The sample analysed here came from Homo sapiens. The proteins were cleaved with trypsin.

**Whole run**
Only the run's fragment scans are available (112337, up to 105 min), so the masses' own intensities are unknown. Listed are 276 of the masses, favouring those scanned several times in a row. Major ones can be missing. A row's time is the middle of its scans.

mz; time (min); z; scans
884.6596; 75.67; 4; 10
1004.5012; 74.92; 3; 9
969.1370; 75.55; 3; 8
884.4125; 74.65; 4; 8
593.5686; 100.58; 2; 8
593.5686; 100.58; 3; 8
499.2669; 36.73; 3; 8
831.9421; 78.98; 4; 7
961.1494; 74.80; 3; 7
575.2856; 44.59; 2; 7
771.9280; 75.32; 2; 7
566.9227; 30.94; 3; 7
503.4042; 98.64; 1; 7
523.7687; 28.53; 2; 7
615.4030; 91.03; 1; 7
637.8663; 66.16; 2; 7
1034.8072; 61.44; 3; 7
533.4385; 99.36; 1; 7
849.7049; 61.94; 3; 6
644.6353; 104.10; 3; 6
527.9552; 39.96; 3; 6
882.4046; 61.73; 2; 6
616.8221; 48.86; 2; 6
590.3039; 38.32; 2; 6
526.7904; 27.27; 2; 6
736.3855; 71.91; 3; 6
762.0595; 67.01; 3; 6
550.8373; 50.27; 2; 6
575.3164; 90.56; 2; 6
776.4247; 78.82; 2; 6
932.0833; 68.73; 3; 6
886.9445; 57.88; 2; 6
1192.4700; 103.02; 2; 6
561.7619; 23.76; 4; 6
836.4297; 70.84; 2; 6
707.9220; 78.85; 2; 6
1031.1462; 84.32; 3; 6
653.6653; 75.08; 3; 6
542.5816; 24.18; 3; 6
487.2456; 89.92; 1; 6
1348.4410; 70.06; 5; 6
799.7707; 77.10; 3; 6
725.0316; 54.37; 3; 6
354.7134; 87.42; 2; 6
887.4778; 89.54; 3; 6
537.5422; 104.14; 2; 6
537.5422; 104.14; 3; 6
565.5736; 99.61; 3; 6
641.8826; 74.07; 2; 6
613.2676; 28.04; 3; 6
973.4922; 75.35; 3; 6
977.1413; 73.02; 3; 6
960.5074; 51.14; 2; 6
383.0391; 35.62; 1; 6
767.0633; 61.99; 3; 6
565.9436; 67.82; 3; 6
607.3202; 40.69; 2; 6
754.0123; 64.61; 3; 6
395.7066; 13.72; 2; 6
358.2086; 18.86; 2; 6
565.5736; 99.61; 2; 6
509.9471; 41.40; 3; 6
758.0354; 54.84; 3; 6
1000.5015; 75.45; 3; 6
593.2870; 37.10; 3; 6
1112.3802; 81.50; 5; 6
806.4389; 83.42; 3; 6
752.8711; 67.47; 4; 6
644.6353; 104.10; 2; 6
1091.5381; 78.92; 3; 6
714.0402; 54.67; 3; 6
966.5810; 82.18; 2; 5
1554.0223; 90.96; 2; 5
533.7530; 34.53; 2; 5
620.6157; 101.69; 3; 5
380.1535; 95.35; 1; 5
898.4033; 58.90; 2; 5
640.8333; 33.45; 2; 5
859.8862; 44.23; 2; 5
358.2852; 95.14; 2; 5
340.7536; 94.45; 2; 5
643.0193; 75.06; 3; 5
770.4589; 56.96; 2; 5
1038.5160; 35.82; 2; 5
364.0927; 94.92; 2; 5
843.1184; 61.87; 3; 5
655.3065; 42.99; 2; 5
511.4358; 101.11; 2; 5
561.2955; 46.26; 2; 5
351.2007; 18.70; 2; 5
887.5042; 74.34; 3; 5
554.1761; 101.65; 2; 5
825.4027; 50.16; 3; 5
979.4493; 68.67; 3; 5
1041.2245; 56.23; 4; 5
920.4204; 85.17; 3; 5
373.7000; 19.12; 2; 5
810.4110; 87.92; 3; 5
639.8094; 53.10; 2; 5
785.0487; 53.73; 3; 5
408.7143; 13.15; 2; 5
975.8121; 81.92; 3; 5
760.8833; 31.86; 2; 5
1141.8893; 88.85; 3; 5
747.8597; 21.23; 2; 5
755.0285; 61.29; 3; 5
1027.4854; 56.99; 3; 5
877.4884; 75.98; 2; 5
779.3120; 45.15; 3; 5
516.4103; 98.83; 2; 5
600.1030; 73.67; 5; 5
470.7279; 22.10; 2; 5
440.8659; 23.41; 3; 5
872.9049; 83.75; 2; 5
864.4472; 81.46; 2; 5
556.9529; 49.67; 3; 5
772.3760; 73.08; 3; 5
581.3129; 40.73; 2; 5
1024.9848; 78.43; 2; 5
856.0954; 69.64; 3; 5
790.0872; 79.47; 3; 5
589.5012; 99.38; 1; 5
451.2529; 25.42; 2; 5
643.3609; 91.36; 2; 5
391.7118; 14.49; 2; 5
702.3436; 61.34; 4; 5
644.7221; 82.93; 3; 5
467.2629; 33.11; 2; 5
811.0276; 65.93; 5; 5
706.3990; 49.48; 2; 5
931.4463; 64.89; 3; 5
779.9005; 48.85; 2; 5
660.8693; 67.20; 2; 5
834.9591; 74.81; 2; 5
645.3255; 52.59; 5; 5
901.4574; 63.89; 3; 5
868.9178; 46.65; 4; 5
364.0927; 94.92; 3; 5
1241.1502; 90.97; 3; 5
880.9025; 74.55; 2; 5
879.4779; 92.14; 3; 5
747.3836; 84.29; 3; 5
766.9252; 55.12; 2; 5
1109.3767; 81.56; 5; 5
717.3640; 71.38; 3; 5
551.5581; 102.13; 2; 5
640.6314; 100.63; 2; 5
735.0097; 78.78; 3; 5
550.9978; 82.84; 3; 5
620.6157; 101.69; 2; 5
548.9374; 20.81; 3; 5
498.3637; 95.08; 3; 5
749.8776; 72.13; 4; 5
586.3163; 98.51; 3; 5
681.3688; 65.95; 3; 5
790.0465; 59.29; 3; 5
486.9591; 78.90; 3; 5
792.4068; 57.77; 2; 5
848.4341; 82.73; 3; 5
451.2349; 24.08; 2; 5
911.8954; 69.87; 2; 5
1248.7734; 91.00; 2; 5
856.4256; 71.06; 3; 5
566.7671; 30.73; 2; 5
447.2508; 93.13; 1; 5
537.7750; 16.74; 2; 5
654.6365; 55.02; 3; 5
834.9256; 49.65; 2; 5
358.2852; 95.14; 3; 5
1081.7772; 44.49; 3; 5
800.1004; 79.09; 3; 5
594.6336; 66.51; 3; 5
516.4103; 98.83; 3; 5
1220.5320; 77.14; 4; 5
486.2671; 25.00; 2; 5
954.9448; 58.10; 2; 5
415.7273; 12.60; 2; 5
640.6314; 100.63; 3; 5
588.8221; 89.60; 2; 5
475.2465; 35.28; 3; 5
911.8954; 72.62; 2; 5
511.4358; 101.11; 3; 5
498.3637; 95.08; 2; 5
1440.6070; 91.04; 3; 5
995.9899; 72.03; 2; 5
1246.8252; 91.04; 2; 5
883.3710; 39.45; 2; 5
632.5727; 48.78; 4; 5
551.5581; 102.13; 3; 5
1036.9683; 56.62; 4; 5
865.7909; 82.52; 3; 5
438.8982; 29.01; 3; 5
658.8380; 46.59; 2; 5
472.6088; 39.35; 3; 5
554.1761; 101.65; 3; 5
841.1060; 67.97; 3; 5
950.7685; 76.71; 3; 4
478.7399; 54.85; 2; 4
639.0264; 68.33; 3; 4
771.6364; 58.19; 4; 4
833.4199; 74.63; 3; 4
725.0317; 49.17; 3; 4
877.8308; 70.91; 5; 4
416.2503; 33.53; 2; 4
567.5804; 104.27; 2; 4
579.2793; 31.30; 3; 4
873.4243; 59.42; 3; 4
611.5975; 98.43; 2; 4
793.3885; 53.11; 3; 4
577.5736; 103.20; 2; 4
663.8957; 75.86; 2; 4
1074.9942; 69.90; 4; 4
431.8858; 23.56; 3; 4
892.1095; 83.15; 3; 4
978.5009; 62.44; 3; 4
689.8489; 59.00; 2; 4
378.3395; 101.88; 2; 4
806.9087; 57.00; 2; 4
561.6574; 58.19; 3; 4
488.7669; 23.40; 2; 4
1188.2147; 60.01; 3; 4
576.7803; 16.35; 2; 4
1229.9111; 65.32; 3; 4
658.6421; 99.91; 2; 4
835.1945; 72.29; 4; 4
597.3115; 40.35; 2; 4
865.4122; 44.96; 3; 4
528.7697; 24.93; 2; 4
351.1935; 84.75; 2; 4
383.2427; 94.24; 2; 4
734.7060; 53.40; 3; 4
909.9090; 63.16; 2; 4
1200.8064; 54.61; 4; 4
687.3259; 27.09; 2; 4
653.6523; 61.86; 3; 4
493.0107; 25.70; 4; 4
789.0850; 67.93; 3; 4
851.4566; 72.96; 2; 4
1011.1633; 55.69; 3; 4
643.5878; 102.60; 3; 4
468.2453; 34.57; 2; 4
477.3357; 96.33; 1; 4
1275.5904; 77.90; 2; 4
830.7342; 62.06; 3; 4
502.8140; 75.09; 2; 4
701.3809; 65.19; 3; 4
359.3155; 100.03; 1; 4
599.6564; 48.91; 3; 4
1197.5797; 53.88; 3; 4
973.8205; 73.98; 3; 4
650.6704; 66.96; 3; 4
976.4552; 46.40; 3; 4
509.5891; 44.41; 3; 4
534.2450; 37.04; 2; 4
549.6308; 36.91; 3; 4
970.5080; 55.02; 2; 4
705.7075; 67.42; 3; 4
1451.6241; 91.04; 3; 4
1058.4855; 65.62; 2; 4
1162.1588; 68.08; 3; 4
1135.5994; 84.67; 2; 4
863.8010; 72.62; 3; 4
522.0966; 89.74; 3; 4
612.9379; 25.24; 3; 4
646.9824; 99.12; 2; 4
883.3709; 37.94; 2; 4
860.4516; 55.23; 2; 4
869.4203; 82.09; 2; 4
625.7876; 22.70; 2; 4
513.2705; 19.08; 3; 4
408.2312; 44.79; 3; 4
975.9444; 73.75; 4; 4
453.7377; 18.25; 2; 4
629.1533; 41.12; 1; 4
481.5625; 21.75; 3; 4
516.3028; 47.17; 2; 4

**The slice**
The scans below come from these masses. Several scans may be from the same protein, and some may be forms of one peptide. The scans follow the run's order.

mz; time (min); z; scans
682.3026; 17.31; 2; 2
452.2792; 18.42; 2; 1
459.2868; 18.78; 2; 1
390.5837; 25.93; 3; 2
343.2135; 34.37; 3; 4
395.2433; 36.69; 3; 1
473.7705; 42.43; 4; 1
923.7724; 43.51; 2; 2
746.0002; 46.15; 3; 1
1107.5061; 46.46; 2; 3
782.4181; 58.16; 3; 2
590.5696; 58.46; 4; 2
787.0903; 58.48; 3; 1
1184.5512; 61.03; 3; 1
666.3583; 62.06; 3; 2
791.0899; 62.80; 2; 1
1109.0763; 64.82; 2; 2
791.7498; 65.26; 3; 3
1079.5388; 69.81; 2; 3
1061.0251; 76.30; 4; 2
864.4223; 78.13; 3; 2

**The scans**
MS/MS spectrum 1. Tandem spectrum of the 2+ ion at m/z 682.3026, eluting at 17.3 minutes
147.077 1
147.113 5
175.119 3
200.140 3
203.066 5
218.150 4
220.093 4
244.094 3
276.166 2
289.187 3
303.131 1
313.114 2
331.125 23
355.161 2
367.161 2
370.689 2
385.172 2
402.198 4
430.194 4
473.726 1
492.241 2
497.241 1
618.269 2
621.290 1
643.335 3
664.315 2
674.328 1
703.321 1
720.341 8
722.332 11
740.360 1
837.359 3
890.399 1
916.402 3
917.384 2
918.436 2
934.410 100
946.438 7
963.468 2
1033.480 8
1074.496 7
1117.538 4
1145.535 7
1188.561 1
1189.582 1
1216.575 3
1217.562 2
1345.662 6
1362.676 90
Peptide call: SDQVPDTESETR 99%
Source protein: Complement C3 (C3, P01024)
Peak annotations: y1 = 175.119; b2 = 203.066; internal-DQ = 244.094; y2 = 276.166; a3 = 303.131; b3-H2O = 313.114; b3 = 331.125; a4 = 402.198; b4 = 430.194; y4 = 492.241; y6 = 722.332; y7 = 837.359; y8-H2O = 916.402; y8-NH3 = 917.384; y8 = 934.410; y9 = 1033.480

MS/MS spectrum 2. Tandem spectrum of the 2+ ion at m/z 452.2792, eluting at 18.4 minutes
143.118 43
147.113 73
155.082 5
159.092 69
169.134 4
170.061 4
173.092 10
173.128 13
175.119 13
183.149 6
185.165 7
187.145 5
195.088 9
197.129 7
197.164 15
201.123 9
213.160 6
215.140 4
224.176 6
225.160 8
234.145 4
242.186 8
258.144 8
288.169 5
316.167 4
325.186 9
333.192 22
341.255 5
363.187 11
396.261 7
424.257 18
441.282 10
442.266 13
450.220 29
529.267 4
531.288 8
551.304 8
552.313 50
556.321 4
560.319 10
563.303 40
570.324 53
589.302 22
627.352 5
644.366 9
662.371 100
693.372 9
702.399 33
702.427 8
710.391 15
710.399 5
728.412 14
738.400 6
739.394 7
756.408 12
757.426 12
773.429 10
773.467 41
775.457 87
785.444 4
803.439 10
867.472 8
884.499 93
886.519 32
Peptide call: KLVLSSEK 99%
Source protein: Complement C3 (C3, P01024) (or a close relative)
Peak annotations: y1 = 147.113; b2-H2O = 224.176; b2-NH3 = 225.160; b2 = 242.186; y2-H2O = 258.144; b3 = 341.255; y3 = 363.187; y4 = 450.220; y5 = 563.303; y6-H2O = 644.366; y6 = 662.371; y7 = 775.457

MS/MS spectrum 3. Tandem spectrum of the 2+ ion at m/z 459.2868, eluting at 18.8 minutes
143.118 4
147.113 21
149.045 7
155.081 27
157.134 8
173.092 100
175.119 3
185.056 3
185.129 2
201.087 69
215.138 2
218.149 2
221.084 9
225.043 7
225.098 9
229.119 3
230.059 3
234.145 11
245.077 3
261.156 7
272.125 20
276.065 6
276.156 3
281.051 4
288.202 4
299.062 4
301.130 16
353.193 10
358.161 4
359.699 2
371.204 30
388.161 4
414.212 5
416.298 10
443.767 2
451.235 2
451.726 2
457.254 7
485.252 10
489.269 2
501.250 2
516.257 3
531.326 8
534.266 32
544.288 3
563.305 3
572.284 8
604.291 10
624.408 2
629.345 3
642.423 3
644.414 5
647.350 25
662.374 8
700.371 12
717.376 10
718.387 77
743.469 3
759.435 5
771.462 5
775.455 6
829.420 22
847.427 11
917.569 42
Peptide call: K(me)LVLSSEK 40%; alternatively something unlisted 60%
Source protein: Complement C3 (C3, P01024) (or a close relative), if the peptide is right
Peak annotations: y1 = 147.113; y2 = 276.156; y5 = 563.305; b6-H2O = 624.408; b6 = 642.423; y6 = 662.374; a7 = 743.469; b7 = 771.462; y7 = 775.455; precursor = 917.569

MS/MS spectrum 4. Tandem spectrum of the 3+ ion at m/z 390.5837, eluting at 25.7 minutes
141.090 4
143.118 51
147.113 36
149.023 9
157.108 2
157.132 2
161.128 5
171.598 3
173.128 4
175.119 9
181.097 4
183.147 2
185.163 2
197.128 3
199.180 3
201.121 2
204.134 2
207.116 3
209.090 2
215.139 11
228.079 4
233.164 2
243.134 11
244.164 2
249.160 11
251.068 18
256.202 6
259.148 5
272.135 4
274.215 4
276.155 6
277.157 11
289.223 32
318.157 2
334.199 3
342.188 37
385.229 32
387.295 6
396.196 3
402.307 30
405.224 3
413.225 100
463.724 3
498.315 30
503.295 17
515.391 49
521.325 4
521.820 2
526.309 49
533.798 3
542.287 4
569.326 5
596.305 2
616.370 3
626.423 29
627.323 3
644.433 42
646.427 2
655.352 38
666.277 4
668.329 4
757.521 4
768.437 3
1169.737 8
Peptide call: RQGALELIKK(me) 60%; alternatively RQGALELIK(me)K 30%
Source protein: Complement C3 (C3, P01024)
Peak annotations under the best match: y1-H2O = 143.118; y1 = 161.128; b3++ = 171.598; b4++ = 207.116; internal-LE-CO = 215.139; internal-LE = 243.134; y2 = 289.223; b3 = 342.188; a4 = 385.229; b4-NH3 = 396.196; y3 = 402.307; b4 = 413.225; y9-H2O++ = 498.315; y4 = 515.391; b5 = 526.309; y5-H2O = 626.423; y5 = 644.433; b6 = 655.352; y6 = 757.521; b7 = 768.437; precursor = 1169.737

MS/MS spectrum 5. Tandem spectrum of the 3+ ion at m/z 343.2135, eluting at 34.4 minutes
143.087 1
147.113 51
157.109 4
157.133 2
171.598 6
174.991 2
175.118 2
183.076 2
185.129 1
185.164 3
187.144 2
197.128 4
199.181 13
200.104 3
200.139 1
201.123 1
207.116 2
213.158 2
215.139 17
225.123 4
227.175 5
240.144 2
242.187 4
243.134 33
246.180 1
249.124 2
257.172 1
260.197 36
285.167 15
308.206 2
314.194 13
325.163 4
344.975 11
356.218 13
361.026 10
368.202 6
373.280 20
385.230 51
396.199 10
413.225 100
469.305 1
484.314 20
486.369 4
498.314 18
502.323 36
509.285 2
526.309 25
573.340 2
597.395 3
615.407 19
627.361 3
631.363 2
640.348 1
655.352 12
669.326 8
Peptide call: RQGALELIK 99%
Source protein: Complement C3 (C3, P01024)
Peak annotations: b2++ = 143.087; y1 = 147.113; internal-AL-CO = 157.133; b3++ = 171.598; internal-AL = 185.129; y3++ = 187.144; internal-LI-CO = 199.181; b4++ = 207.116; internal-LE-CO = 215.139; internal-LE-H2O = 225.123; internal-LI = 227.175; y2-H2O = 242.187; internal-LE = 243.134; a2 = 257.172; y2 = 260.197; b2 = 285.167; y5++ = 308.206; a3 = 314.194; b3-NH3 = 325.163; internal-LEL = 356.218; y3 = 373.280; a4 = 385.230; b4-NH3 = 396.199; b4 = 413.225; internal-LELI = 469.305; y4-H2O = 484.314; a5 = 498.314; y4 = 502.323; b5-NH3 = 509.285; b5 = 526.309; y5-H2O = 597.395; y5 = 615.407; a6 = 627.361; b6 = 655.352

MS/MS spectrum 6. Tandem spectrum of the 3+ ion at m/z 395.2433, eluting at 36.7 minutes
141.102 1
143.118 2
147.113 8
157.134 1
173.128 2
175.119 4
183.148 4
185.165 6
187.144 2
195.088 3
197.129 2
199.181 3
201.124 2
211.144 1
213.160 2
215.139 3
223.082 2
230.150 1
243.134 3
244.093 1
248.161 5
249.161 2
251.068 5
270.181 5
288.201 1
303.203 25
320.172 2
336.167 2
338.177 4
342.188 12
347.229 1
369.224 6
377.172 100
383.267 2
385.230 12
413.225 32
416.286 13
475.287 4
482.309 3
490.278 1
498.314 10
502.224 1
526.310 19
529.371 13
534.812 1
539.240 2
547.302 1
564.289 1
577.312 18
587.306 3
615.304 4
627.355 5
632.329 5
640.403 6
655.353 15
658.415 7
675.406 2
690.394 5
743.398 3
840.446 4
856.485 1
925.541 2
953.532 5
Relative to scan 5, this peptide measures about 156.09 Da heavier. Shared peaks include scan 5's b4, b5, b6 and y1. Moved by the same mass: that scan's y2 to 416.286 (y3 here), y3 to 529.371 (y4 here), y4 to 658.415 (y5 here).
Peptide call: RQGALELIK(fo)K 90%
Source protein: Complement C3 (C3, P01024)
Peak annotations: y1 = 147.113; y2 = 303.203; b3 = 342.188; internal-LIK(fo) = 383.267; a4 = 385.230; b4 = 413.225; y3 = 416.286; a5 = 498.314; b5 = 526.310; y4 = 529.371; a6 = 627.355; y5-H2O = 640.403; b6 = 655.353; y5 = 658.415

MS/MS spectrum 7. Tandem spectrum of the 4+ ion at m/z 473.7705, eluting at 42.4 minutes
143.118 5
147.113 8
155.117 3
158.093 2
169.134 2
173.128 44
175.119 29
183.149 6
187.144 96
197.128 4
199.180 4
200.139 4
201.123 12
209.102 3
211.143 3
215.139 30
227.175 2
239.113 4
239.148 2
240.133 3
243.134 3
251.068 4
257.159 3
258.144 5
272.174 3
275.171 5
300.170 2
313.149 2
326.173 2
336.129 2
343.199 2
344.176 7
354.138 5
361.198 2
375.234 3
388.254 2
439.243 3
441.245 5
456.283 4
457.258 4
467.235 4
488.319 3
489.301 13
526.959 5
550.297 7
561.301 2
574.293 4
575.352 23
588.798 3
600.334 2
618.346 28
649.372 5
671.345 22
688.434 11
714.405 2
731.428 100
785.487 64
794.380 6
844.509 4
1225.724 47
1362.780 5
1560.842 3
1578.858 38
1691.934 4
Peptide call: LSIN(deam)THPSQKPLSITVR 95%
Source protein: Complement C3 (C3, P01024)
Peak annotations: y1-NH3 = 158.093; a2 = 173.128; y1 = 175.119; internal-PL-CO = 183.149; internal-IT-CO = 187.144; internal-IT-H2O = 197.128; b2 = 201.123; internal-PL = 211.143; internal-IT = 215.139; internal-TH = 239.113; y2-NH3 = 257.159; internal-PSQ = 313.149; internal-N(deam)TH-H2O = 336.129; internal-N(deam)TH = 354.138; y3 = 375.234; internal-PSQK = 441.245; y4 = 488.319; y14+++ = 526.959; y5 = 575.352; y6 = 688.434; y7 = 785.487; y11 = 1225.724; y12 = 1362.780; y14-H2O = 1560.842; y14 = 1578.858; y15 = 1691.934

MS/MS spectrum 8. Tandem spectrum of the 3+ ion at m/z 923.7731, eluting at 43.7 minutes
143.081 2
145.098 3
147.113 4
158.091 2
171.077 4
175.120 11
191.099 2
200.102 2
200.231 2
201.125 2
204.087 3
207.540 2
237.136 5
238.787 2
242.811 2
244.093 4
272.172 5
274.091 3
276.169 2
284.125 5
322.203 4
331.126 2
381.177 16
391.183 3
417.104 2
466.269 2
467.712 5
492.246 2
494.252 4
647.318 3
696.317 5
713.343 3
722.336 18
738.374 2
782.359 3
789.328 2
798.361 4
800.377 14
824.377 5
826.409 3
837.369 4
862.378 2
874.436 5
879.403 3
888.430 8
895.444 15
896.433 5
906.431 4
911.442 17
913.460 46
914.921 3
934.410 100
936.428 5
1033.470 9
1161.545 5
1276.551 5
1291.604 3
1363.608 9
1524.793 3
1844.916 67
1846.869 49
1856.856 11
Relative to scan 1, the neutral mass is about 1405.71 Da heavier. Recurring here: scan 1's y1, y2, y4, y6, y7, y8 and y9.
Peptide call: EGVQK(me)EDIPPADLSDQVPDTESETR 65%; alternatively E(me)GVQKEDIPPADLSDQVPDTESETR 10%; alternatively EGVQKE(me)DIPPADLSDQVPDTESETR 10%; alternatively EGVQKED(me)IPPADLSDQVPDTESETR 5%
Source protein: Complement C3 (C3, P01024)
Peak annotations under the best match: y1-NH3 = 158.091; y1 = 175.120; internal-LS = 201.125; internal-DQ = 244.093; y2 = 276.169; internal-PAD = 284.125; internal-SDQ = 331.126; internal-PPAD = 381.177; y8++ = 467.712; y4 = 492.246; b12++ = 647.318; y6 = 722.336; b14-H2O++ = 738.374; b7-H2O = 782.359; b7 = 800.377; y7 = 837.369; b8-H2O = 895.444; b8-NH3 = 896.433; b8 = 913.460; y8 = 934.410; y9 = 1033.470; y10 = 1161.545; y11 = 1276.551; y12 = 1363.608; y17 = 1856.856

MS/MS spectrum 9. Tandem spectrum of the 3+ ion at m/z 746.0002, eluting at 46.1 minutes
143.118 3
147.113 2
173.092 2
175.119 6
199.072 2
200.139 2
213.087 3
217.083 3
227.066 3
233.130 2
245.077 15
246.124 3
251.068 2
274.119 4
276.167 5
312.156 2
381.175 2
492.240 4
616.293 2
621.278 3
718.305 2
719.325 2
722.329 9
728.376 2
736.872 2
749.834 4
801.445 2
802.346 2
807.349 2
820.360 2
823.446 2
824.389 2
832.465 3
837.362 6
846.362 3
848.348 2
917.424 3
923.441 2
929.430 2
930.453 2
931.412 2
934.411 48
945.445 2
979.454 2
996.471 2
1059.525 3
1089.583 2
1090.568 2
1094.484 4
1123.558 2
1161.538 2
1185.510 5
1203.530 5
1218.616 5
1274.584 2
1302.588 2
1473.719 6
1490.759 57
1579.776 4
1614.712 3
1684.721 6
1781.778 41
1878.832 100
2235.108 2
Relative to scan 1, this peptide measures about 872.39 Da heavier. Shared peaks include that scan's y1, y2, y4, y6, y7 and y8. Shifted by that mass: scan 1's b3 to 1203.530 (b11 here), b4 to 1302.588 (b12 here).
Peptide call: EDIPPADLSDQVPDTESETR + a sodium ion in place of a proton (+21.982 Da) (site open) 90%
Source protein: Complement C3 (C3, P01024)
Peak annotations: y1 = 175.119; internal-PD = 213.087; a2 = 217.083; b2-H2O = 227.066; b2 = 245.077; y2 = 276.167; internal-VPD = 312.156; internal-PPAD = 381.175; y4 = 492.240; y5 = 621.278; y6 = 722.329; y13++ = 749.834; y14++ = 807.349; y7 = 837.362; y17-NH3++ = 931.412; y8 = 934.411; y18++ = 996.471; y10 = 1161.538; b11-H2O = 1185.510; b11 = 1203.530; a12 = 1274.584; b12 = 1302.588; y15 = 1684.721; y16 = 1781.778; y17 = 1878.832

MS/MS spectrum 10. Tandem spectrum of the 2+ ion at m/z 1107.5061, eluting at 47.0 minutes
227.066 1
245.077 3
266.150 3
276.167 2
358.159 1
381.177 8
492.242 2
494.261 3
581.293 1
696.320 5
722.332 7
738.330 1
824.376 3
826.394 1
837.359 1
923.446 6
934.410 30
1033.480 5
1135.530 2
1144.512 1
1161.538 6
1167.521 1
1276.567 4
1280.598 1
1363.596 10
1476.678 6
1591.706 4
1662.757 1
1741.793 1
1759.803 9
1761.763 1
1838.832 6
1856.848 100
Compared with scan 9, the neutral mass is about 21.98 Da lighter. The peaks in common include scan 9's b2, y2, y4, y6, y7, y8 and y10. Moved by the same mass: that scan's b12 to 1280.598, y15 to 1662.757, y16 to 1759.803, y17 to 1856.848.
Peptide call: EDIPPADLSDQVPDTESETR 99%
Source protein: Complement C3 (C3, P01024)
Peak annotations: b2-H2O = 227.066; b2 = 245.077; internal-PPA = 266.150; y2 = 276.167; b3 = 358.159; internal-PPAD = 381.177; y4 = 492.242; internal-PPADL = 494.261; internal-PPADLS = 581.293; y6 = 722.332; b7 = 738.330; y7 = 837.359; y8 = 934.410; y9 = 1033.480; y10-NH3 = 1144.512; y10 = 1161.538; y11 = 1276.567; b12 = 1280.598; y12 = 1363.596; y13 = 1476.678; y14 = 1591.706; y15 = 1662.757; y16-H2O = 1741.793; y16 = 1759.803; y17-H2O = 1838.832; y17 = 1856.848

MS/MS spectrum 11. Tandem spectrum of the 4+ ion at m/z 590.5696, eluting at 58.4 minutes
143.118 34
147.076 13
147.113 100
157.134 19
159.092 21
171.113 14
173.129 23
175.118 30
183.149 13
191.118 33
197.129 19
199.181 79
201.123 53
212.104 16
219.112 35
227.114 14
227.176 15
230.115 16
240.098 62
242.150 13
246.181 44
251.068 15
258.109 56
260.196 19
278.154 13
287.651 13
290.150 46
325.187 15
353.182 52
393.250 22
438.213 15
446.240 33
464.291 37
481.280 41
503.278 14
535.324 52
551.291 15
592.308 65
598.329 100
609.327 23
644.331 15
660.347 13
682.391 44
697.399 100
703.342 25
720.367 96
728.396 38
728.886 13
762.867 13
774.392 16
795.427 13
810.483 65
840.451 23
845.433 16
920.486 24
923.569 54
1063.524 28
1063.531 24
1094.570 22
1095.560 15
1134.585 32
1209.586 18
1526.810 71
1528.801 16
Peptide call: K(me)GYTQQLAFRQPSSAFAAFVK 90%
Source protein: Complement C3 (C3, P01024)
Peak annotations: y1 = 147.113; y3++ = 197.129; y2 = 246.181; b5-H2O++ = 287.651; internal-AFA = 290.150; y3 = 393.250; b4-H2O = 446.240; y4 = 464.291; y5 = 535.324; b5 = 592.308; y6 = 682.391; b6-NH3 = 703.342; b6 = 720.367; y13++ = 728.396; y8 = 840.451; y11-H2O = 1134.585; y14 = 1526.810

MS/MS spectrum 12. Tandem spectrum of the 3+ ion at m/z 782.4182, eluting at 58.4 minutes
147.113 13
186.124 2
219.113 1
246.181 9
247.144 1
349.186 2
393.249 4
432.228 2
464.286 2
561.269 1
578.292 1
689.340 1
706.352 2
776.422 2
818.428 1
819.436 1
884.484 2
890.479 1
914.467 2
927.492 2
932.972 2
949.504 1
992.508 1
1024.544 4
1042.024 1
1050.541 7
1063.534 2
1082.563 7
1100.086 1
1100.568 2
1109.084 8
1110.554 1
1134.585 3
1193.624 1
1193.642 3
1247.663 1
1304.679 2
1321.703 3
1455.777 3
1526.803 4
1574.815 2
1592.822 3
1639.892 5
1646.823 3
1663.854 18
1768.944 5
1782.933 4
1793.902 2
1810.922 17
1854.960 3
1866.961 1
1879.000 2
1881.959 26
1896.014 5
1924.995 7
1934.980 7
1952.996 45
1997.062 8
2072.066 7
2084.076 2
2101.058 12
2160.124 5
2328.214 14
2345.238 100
Compared with scan 11, this peptide measures about 14.02 Da lighter. Shared peaks include scan 11's y1, y2, y3, y4 and y14. Shifted by that mass: that scan's b5 to 578.292, b6 to 706.352.
Peptide call: KGYTQQLAFRQPSSAFAAFVK 99%
Source protein: Complement C3 (C3, P01024)
Peak annotations: y1 = 147.113; b2 = 186.124; internal-AF = 219.113; y2 = 246.181; internal-FV = 247.144; b3 = 349.186; y3 = 393.249; b4-H2O = 432.228; y4 = 464.286; b5-NH3 = 561.269; b5 = 578.292; b6 = 706.352; b7 = 819.436; y16++ = 884.484; b8 = 890.479; y9 = 927.492; b17-NH3++ = 932.972; y10 = 1024.544; b19-NH3++ = 1042.024; b19++ = 1050.541; y20-NH3++ = 1100.568; y20++ = 1109.084; y11-H2O = 1134.585; b10 = 1193.642; b11-NH3 = 1304.679; b11 = 1321.703; y13 = 1455.777; y14 = 1526.803; b14-H2O = 1574.815; b14 = 1592.822; y15 = 1639.892; b15-NH3 = 1646.823; b15 = 1663.854; a16 = 1782.933; b16-NH3 = 1793.902; b16 = 1810.922; y17-NH3 = 1879.000; b17 = 1881.959; y17 = 1896.014; a18 = 1924.995; b18-H2O = 1934.980; b18 = 1952.996; y18 = 1997.062; y19 = 2160.124; precursor = 2345.238

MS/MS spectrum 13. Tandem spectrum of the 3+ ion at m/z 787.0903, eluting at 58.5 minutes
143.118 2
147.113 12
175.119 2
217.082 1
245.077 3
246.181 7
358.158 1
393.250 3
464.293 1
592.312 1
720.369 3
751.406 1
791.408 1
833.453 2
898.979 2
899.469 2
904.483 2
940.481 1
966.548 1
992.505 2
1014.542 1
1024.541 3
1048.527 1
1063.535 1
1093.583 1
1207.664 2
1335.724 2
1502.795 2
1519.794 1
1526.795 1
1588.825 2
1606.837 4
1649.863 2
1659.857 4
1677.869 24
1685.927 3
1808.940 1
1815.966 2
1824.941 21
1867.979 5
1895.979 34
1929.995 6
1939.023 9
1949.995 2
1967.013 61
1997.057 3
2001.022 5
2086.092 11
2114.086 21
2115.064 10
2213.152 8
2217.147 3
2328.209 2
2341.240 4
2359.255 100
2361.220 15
Same neutral mass as scan 11, at another charge and at about the same time. The peaks in common include that scan's b5, b6, y1, y2, y3 and y4.
Peptide call: K(me)GYTQQLAFRQPSSAFAAFVK 90%
Source protein: Complement C3 (C3, P01024)
Peak annotations: y1 = 147.113; y2 = 246.181; y3 = 393.250; y4 = 464.293; b5 = 592.312; b6 = 720.369; b13-H2O++ = 751.406; b7 = 833.453; b8 = 904.483; y10 = 1024.541; b10 = 1207.664; b11 = 1335.724; b13 = 1519.794; b14-H2O = 1588.825; b14 = 1606.837; b15-H2O = 1659.857; b15 = 1677.869; b16 = 1824.941; a17 = 1867.979; b17 = 1895.979; a18 = 1939.023; b18-NH3 = 1949.995; b18 = 1967.013; y18 = 1997.057; a19 = 2086.092; b19 = 2114.086; b20 = 2213.152; y20 = 2217.147; precursor = 2359.255

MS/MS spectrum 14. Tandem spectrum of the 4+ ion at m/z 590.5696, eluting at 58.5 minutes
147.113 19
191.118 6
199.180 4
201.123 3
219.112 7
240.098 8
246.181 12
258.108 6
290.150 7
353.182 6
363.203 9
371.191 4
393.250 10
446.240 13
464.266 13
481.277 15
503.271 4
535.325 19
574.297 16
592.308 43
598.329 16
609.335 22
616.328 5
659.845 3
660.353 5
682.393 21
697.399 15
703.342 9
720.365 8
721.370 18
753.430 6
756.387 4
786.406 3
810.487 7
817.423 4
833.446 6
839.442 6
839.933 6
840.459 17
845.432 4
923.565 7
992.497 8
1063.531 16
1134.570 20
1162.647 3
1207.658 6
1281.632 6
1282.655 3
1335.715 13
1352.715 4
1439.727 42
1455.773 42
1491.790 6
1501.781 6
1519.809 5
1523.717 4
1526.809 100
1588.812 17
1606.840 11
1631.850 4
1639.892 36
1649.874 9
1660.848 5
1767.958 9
Same precursor as scan 11 and at about the same time. Recurring here: that scan's b6, y1, y2, y3, y5, y6, y8 and y14.
Peptide call: K(me)GYTQQLAFRQPSSAFAAFVK 85%; alternatively something unlisted 15%
Source protein: Complement C3 (C3, P01024)
Peak annotations: y1 = 147.113; internal-AF-CO = 191.118; internal-AF = 219.112; y2 = 246.181; internal-AFA = 290.150; b3 = 363.203; y3 = 393.250; b4-H2O = 446.240; internal-AFRQ = 503.271; y5 = 535.325; b5-H2O = 574.297; b5 = 592.308; b11-NH3++ = 659.845; b11-NH3++ isotope = 660.353; y6 = 682.393; b6-NH3 = 703.342; b6 = 720.365; y7 = 753.430; b7 = 833.446; b15++ = 839.442; y8 = 840.459; b10 = 1207.658; b11 = 1335.715; y13 = 1455.773; b13-H2O = 1501.781; b13 = 1519.809; y14 = 1526.809; b14-H2O = 1588.812; b14 = 1606.840; y15 = 1639.892; b15-NH3 = 1660.848; y16 = 1767.958

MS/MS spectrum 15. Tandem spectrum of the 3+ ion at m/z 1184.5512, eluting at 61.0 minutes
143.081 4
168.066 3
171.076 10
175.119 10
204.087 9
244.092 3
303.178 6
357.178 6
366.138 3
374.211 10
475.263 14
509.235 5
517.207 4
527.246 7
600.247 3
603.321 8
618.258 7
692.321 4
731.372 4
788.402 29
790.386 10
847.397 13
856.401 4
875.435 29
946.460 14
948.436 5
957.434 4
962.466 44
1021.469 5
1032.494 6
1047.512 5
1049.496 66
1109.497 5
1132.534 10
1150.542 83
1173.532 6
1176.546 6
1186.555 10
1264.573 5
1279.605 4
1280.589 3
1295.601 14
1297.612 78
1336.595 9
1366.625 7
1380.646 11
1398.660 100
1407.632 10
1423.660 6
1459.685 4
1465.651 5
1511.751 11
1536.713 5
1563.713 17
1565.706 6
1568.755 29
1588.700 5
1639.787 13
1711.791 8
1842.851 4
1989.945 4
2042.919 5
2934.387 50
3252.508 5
Peptide call: ADIGC(cam)TPGSGK(me)DYAGVFSDAGLTFTSSSGQQTAQR 75%; alternatively ADIGC(cam)TPGSGKD(me)YAGVFSDAGLTFTSSSGQQTAQR 10%; alternatively something unlisted 15%
Source protein: Complement C3 (C3, P01024)
Peak annotations under the best match: y1 = 175.119; internal-DAG = 244.092; y2 = 303.178; b4 = 357.178; y3 = 374.211; y4 = 475.263; b5 = 517.207; b6-H2O = 600.247; y5 = 603.321; b6 = 618.258; y6 = 731.372; y7 = 788.402; y8 = 875.435; y9 = 962.466; y10 = 1049.496; y11-H2O = 1132.534; y11 = 1150.542; b12 = 1173.532; y12-H2O = 1279.605; y12-NH3 = 1280.589; b26++ = 1295.601; y12 = 1297.612; b13 = 1336.595; y13-H2O = 1380.646; y13 = 1398.660; b14 = 1407.632; y14 = 1511.751; b16 = 1563.713; y15 = 1568.755; y16 = 1639.787; y29 = 2934.387; y32 = 3252.508

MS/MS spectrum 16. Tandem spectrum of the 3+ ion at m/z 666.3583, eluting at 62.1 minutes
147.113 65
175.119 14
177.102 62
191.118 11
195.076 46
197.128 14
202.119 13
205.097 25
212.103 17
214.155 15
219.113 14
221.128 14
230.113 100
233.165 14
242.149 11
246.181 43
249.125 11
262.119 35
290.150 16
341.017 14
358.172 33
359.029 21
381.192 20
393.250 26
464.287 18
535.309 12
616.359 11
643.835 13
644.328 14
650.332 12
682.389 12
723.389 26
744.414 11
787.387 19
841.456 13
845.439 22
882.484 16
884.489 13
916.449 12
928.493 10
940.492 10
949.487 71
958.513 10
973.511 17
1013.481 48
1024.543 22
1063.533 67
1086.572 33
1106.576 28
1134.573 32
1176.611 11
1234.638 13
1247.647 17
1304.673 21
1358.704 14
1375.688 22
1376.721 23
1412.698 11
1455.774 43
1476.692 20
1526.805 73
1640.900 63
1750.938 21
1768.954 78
Against scan 12, the neutral mass is about 348.18 Da lighter. Recurring here: scan 12's y1, y2, y3, y4, y10, y13, y14 and y16++. Moved by the same mass: that scan's b5 to 230.113 (b2 here), b6 to 358.172 (b3 here).
Peptide call: TQQLAFRQPSSAFAAFVK 99%
Source protein: Complement C3 (C3, P01024)
Peak annotations: y1 = 147.113; y3++ = 197.128; a2 = 202.119; b2-H2O = 212.103; b2 = 230.113; y2 = 246.181; internal-AFA = 290.150; b3 = 358.172; y3 = 393.250; y4 = 464.287; y6 = 682.389; y16++ = 884.489; y10 = 1024.543; y13 = 1455.774; y14 = 1526.805; y16-NH3 = 1750.938

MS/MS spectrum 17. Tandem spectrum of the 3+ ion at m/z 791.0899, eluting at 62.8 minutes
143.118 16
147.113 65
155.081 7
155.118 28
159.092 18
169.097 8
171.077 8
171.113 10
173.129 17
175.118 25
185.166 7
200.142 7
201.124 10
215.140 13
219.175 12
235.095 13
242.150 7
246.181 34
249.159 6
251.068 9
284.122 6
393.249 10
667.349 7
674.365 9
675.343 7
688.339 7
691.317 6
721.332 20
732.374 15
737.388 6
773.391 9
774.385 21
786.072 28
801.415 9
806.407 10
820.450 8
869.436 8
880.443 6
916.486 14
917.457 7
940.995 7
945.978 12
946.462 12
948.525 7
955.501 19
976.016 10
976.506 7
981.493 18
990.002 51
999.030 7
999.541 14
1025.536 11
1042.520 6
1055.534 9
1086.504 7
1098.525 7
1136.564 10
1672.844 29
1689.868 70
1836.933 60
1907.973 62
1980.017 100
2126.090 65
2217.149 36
Compared with scan 12, this peptide measures about 26.02 Da heavier. Shared peaks include scan 12's y1, y2 and y3. Shifted by that mass: scan 12's b6 to 732.374, b8 to 916.486, b15 to 1689.868, b16 to 1836.933, b17 to 1907.973.
Peptide call: (+26)-KGYTQQLAFRQPSSAFAAFVK 90%
Source protein: Complement C3 (C3, P01024)
Peak annotations: y1 = 147.113; b1 = 155.118; internal-QL = 242.150; y2 = 246.181; y3 = 393.249; b11++ = 674.365; b6 = 732.374; b14-NH3++ = 801.415; y15++ = 820.450; b8 = 916.486; b17-NH3++ = 945.978; b18-NH3++ = 981.493; b18++ = 990.002; y18++ = 999.030; y18++ isotope = 999.541; b15-NH3 = 1672.844; b15 = 1689.868; b16 = 1836.933; b17 = 1907.973; y18-NH3 = 1980.017; b19 = 2126.090; y20 = 2217.149

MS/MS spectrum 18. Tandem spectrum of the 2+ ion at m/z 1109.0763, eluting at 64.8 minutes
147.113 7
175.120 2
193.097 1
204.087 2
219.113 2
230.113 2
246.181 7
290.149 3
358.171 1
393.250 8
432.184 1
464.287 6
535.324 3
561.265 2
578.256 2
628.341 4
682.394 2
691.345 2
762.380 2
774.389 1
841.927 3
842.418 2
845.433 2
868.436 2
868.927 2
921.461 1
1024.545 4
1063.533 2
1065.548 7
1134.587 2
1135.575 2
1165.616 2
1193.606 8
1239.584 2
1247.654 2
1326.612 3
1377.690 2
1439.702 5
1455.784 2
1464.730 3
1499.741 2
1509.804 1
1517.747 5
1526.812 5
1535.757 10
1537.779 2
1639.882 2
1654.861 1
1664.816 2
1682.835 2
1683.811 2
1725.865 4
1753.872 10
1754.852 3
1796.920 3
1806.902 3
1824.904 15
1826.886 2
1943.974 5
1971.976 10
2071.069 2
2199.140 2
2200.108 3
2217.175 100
Compared with scan 12, the neutral mass is about 128.09 Da lighter. The peaks in common include scan 12's y1, y2, y3, y4, y10, y13, y14 and y15. Shifted by that mass: scan 12's b6 to 578.256 (b5 here), b7 to 691.345 (b6 here), b8 to 762.380 (b7 here), b10 to 1065.548 (b9 here), b11 to 1193.606 (b10 here).
Peptide call: GYTQQLAFRQPSSAFAAFVK 99%
Source protein: Complement C3 (C3, P01024)
Peak annotations: y1 = 147.113; a2 = 193.097; internal-AF = 219.113; internal-TQ = 230.113; y2 = 246.181; internal-AFA = 290.149; internal-TQQ = 358.171; y3 = 393.250; b4-H2O = 432.184; y4 = 464.287; y5 = 535.324; internal-PSSAFA = 561.265; b5 = 578.256; y6 = 682.394; b6 = 691.345; b7 = 762.380; b15++ = 841.927; b16-H2O++ = 868.436; b16-NH3++ = 868.927; y10 = 1024.545; b9 = 1065.548; y11-H2O = 1134.587; y11-NH3 = 1135.575; a10 = 1165.616; b10 = 1193.606; b12 = 1377.690; y13 = 1455.784; b13 = 1464.730; y14-NH3 = 1509.804; b14-H2O = 1517.747; y14 = 1526.812; b14 = 1535.757; y15 = 1639.882; b15-H2O = 1664.816; b15 = 1682.835; a16 = 1725.865; b16 = 1753.872; a17 = 1796.920; b17-H2O = 1806.902; b17 = 1824.904; a18 = 1943.974; b18 = 1971.976

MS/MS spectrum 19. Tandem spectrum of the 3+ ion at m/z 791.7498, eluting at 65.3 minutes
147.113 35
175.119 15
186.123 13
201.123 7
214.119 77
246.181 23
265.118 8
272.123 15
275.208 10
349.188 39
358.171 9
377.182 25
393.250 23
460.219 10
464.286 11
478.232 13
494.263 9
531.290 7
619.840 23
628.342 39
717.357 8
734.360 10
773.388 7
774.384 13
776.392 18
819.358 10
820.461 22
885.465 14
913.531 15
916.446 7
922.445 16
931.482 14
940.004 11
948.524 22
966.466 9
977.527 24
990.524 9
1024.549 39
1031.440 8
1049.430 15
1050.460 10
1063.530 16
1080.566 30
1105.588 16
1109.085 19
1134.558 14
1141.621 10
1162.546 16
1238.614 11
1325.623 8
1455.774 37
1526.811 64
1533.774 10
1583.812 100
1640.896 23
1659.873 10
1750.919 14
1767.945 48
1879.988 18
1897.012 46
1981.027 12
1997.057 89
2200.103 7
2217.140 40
Relative to scan 12, this peptide measures about 27.99 Da heavier. Shared peaks include scan 12's y2, y3, y4, y10, y13, y14, y18 and y20++. Shifted by that mass: scan 12's b2 to 214.119, b3 to 377.182.
Peptide call: K(fo)GYTQQLAFRQPSSAFAAFVK 85%; alternatively something unlisted 15%
Source protein: Complement C3 (C3, P01024)
Peak annotations: y1 = 147.113; a2 = 186.123; b2 = 214.119; y2 = 246.181; internal-YT = 265.118; internal-PSS = 272.123; a3 = 349.188; internal-TQQ = 358.171; b3 = 377.182; y3 = 393.250; b4-H2O = 460.219; y4 = 464.286; b4 = 478.232; y15++ = 820.461; y17-NH3++ = 940.004; y17++ = 948.524; y18-NH3++ = 990.524; y10 = 1024.549; y19++ = 1080.566; y20++ = 1109.085; y13 = 1455.774; y14 = 1526.811; b13 = 1533.774; y16-NH3 = 1750.919; y16 = 1767.945; y18 = 1997.057; y20-NH3 = 2200.103; y20 = 2217.140

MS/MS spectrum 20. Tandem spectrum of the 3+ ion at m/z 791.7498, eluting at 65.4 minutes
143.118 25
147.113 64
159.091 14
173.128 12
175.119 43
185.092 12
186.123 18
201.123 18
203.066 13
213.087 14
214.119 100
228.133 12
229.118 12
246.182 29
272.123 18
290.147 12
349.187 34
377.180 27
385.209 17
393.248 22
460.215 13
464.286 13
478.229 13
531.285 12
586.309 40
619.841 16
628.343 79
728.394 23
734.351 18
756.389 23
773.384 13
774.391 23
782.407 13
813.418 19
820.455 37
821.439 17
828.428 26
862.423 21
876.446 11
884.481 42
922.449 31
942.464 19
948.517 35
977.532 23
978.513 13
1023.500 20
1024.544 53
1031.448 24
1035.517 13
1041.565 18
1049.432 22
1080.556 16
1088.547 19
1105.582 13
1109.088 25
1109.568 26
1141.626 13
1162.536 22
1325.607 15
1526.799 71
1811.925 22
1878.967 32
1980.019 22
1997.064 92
Same precursor as scan 19 and at about the same time. The peaks in common include scan 19's y4, y10, y14, y15++, y17++, y18, y19++ and y20++.
Peptide call: K(fo)GYTQQLAFRQPSSAFAAFVK 90%
Source protein: Complement C3 (C3, P01024)
Peak annotations: y1 = 147.113; internal-PS = 185.092; a2 = 186.123; b2 = 214.119; y2 = 246.182; internal-PSS = 272.123; a3 = 349.187; b3 = 377.180; y3 = 393.248; b4-H2O = 460.215; y4 = 464.286; b4 = 478.229; y13++ = 728.394; b6 = 734.351; y15++ = 820.455; y16++ = 884.481; y17++ = 948.517; y10 = 1024.544; y19++ = 1080.556; y20++ = 1109.088; y14 = 1526.799; y17-NH3 = 1878.967; y18-NH3 = 1980.019; y18 = 1997.064

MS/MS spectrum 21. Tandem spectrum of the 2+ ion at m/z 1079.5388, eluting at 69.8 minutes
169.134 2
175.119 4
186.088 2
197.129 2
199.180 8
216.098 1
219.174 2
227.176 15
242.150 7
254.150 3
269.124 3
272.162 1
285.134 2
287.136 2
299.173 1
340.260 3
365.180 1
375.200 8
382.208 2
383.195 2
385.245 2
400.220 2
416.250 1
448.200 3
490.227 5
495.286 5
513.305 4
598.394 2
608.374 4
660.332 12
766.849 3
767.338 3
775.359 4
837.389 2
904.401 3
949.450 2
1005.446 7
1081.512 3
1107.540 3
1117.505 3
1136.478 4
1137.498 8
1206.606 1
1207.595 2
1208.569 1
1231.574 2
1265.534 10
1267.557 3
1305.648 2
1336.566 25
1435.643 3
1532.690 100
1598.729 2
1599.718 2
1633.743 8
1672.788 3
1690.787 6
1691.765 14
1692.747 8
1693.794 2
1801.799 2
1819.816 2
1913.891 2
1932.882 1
Peptide call: ILLQGTPVAQ(deam)MTEDAVDAER 99%
Source protein: Complement C3 (C3, P01024)
Peak annotations: internal-PV-CO = 169.134; y1 = 175.119; internal-QG = 186.088; internal-PV = 197.129; a2 = 199.180; b2 = 227.176; internal-LQ = 242.150; y2-NH3 = 287.136; internal-LQG = 299.173; b3 = 340.260; y3 = 375.200; internal-LQGT = 400.220; y4 = 490.227; b6-H2O = 608.374; y6 = 660.332; y14++ = 766.849; y7 = 775.359; y8 = 904.401; y9 = 1005.446; y11 = 1265.534; y12 = 1336.566; y13 = 1435.643; y14 = 1532.690; y15 = 1633.743; y17-NH3 = 1801.799; y18-H2O = 1913.891

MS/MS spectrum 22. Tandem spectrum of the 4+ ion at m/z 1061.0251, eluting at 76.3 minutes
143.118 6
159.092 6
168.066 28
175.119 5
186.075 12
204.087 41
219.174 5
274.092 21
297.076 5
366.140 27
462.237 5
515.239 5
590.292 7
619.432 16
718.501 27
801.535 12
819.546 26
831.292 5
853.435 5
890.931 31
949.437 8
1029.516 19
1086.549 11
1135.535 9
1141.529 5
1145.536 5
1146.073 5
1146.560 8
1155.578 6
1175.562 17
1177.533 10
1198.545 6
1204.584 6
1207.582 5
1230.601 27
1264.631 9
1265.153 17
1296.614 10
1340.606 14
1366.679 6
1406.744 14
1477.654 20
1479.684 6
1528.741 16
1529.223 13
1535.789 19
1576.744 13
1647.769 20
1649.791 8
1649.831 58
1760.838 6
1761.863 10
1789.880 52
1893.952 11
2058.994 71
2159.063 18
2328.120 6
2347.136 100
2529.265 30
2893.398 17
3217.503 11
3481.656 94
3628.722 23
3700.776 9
Peptide call: LKHLIVTPSGC(cam)GEQNM(ox)IGMTPTVIAVHYLDETEQWEK 90%
Source protein: Complement C3 (C3, P01024)
Peak annotations: imm W = 159.092; y3 = 462.237; y4 = 590.292; y7 = 949.437; y17++ = 1029.516; y19++ = 1145.536; y9 = 1177.533; y21++ = 1230.601; y10 = 1340.606; y11 = 1477.654; y12 = 1576.744; y13 = 1647.769; y14 = 1760.838; b32++ = 1761.863; y18 = 2159.063; y20 = 2347.136

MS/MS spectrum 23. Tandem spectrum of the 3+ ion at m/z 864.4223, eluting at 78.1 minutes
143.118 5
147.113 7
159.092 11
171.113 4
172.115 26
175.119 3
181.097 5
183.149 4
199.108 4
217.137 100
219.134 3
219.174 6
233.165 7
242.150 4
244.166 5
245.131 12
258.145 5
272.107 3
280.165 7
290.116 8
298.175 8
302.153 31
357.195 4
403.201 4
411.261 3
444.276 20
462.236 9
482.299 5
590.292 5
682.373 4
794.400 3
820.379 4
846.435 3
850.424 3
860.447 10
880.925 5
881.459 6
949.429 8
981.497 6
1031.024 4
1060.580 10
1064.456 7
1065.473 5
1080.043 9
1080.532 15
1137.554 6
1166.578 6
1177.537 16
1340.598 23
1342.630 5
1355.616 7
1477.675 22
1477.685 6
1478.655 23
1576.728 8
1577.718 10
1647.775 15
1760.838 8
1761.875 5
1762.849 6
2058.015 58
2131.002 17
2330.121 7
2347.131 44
Compared with scan 22, the neutral mass is about 1649.83 Da lighter. The peaks in common include scan 22's y7, y9, y10, y11, y12, y13, y14 and y20.
Peptide call: MIGMTPTVIAVHYLDETEQWEK 99%
Source protein: Complement C3 (C3, P01024)
Peak annotations: internal-IG-CO = 143.118; y1 = 147.113; imm W = 159.092; internal-IG = 171.113; internal-TP-H2O = 181.097; internal-TP = 199.108; a2 = 217.137; b2 = 245.131; y2-H2O = 258.145; internal-GMT-H2O = 272.107; internal-PTV-H2O = 280.165; internal-GMT = 290.116; internal-PTV = 298.175; b3 = 302.153; internal-IGMT = 403.201; internal-PTVI = 411.261; y3 = 462.236; internal-PTVIA = 482.299; y4 = 590.292; y6 = 820.379; y14++ = 880.925; y7 = 949.429; y8 = 1064.456; y18++ = 1080.043; y9 = 1177.537; y10 = 1340.598; y11 = 1477.675; y12 = 1576.728; y13 = 1647.775; y14 = 1760.838; y17 = 2058.015; y20-NH3 = 2330.121; y20 = 2347.131

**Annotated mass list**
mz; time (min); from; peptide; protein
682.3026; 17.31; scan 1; SDQVPDTESETR; C3
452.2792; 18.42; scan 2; KLVLSSEK; C3 (or a close relative)
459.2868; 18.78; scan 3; K(me)LVLSSEK (only a guess); C3 (or a close relative), if the peptide is right
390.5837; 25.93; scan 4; RQGALELIKK(me) (site uncertain); C3
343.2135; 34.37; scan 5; RQGALELIK; C3
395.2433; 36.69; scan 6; RQGALELIK(fo)K; C3
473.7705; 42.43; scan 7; LSIN(deam)THPSQKPLSITVR; C3
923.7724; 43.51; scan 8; EGVQK(me)EDIPPADLSDQVPDTESETR (site uncertain); C3
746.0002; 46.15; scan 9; EDIPPADLSDQVPDTESETR, carrying a sodium ion in place of a proton (+21.982 Da) at an undetermined site; C3
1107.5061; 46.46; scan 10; EDIPPADLSDQVPDTESETR; C3
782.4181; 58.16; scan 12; KGYTQQLAFRQPSSAFAAFVK; C3
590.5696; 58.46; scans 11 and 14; K(me)GYTQQLAFRQPSSAFAAFVK; C3
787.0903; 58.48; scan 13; K(me)GYTQQLAFRQPSSAFAAFVK; C3
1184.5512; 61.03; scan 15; ADIGC(cam)TPGSGK(me)DYAGVFSDAGLTFTSSSGQQTAQR (site uncertain); C3
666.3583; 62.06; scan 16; TQQLAFRQPSSAFAAFVK; C3
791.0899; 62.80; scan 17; (+26)-KGYTQQLAFRQPSSAFAAFVK; C3
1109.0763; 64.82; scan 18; GYTQQLAFRQPSSAFAAFVK; C3
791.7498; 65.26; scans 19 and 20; K(fo)GYTQQLAFRQPSSAFAAFVK; C3
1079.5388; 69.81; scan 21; ILLQGTPVAQ(deam)MTEDAVDAER; C3
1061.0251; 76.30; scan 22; LKHLIVTPSGC(cam)GEQNM(ox)IGMTPTVIAVHYLDETEQWEK; C3
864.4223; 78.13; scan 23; MIGMTPTVIAVHYLDETEQWEK; C3

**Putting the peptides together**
- Scans 1, 2, 4, 5, 6, 7, 8, 9, 10, 11, 12, 13, 14, 15, 16, 17, 18, 19, 20, 21, 22 and 23: 14 peptides of Complement C3 (C3, P01024). These scans cover residues 66-73, 409-425, 623-657, 955-1036 and 1042-1071 of its 1663 residues. 1 of the peptides could also come from a close relative. Scan 3 may belong here too.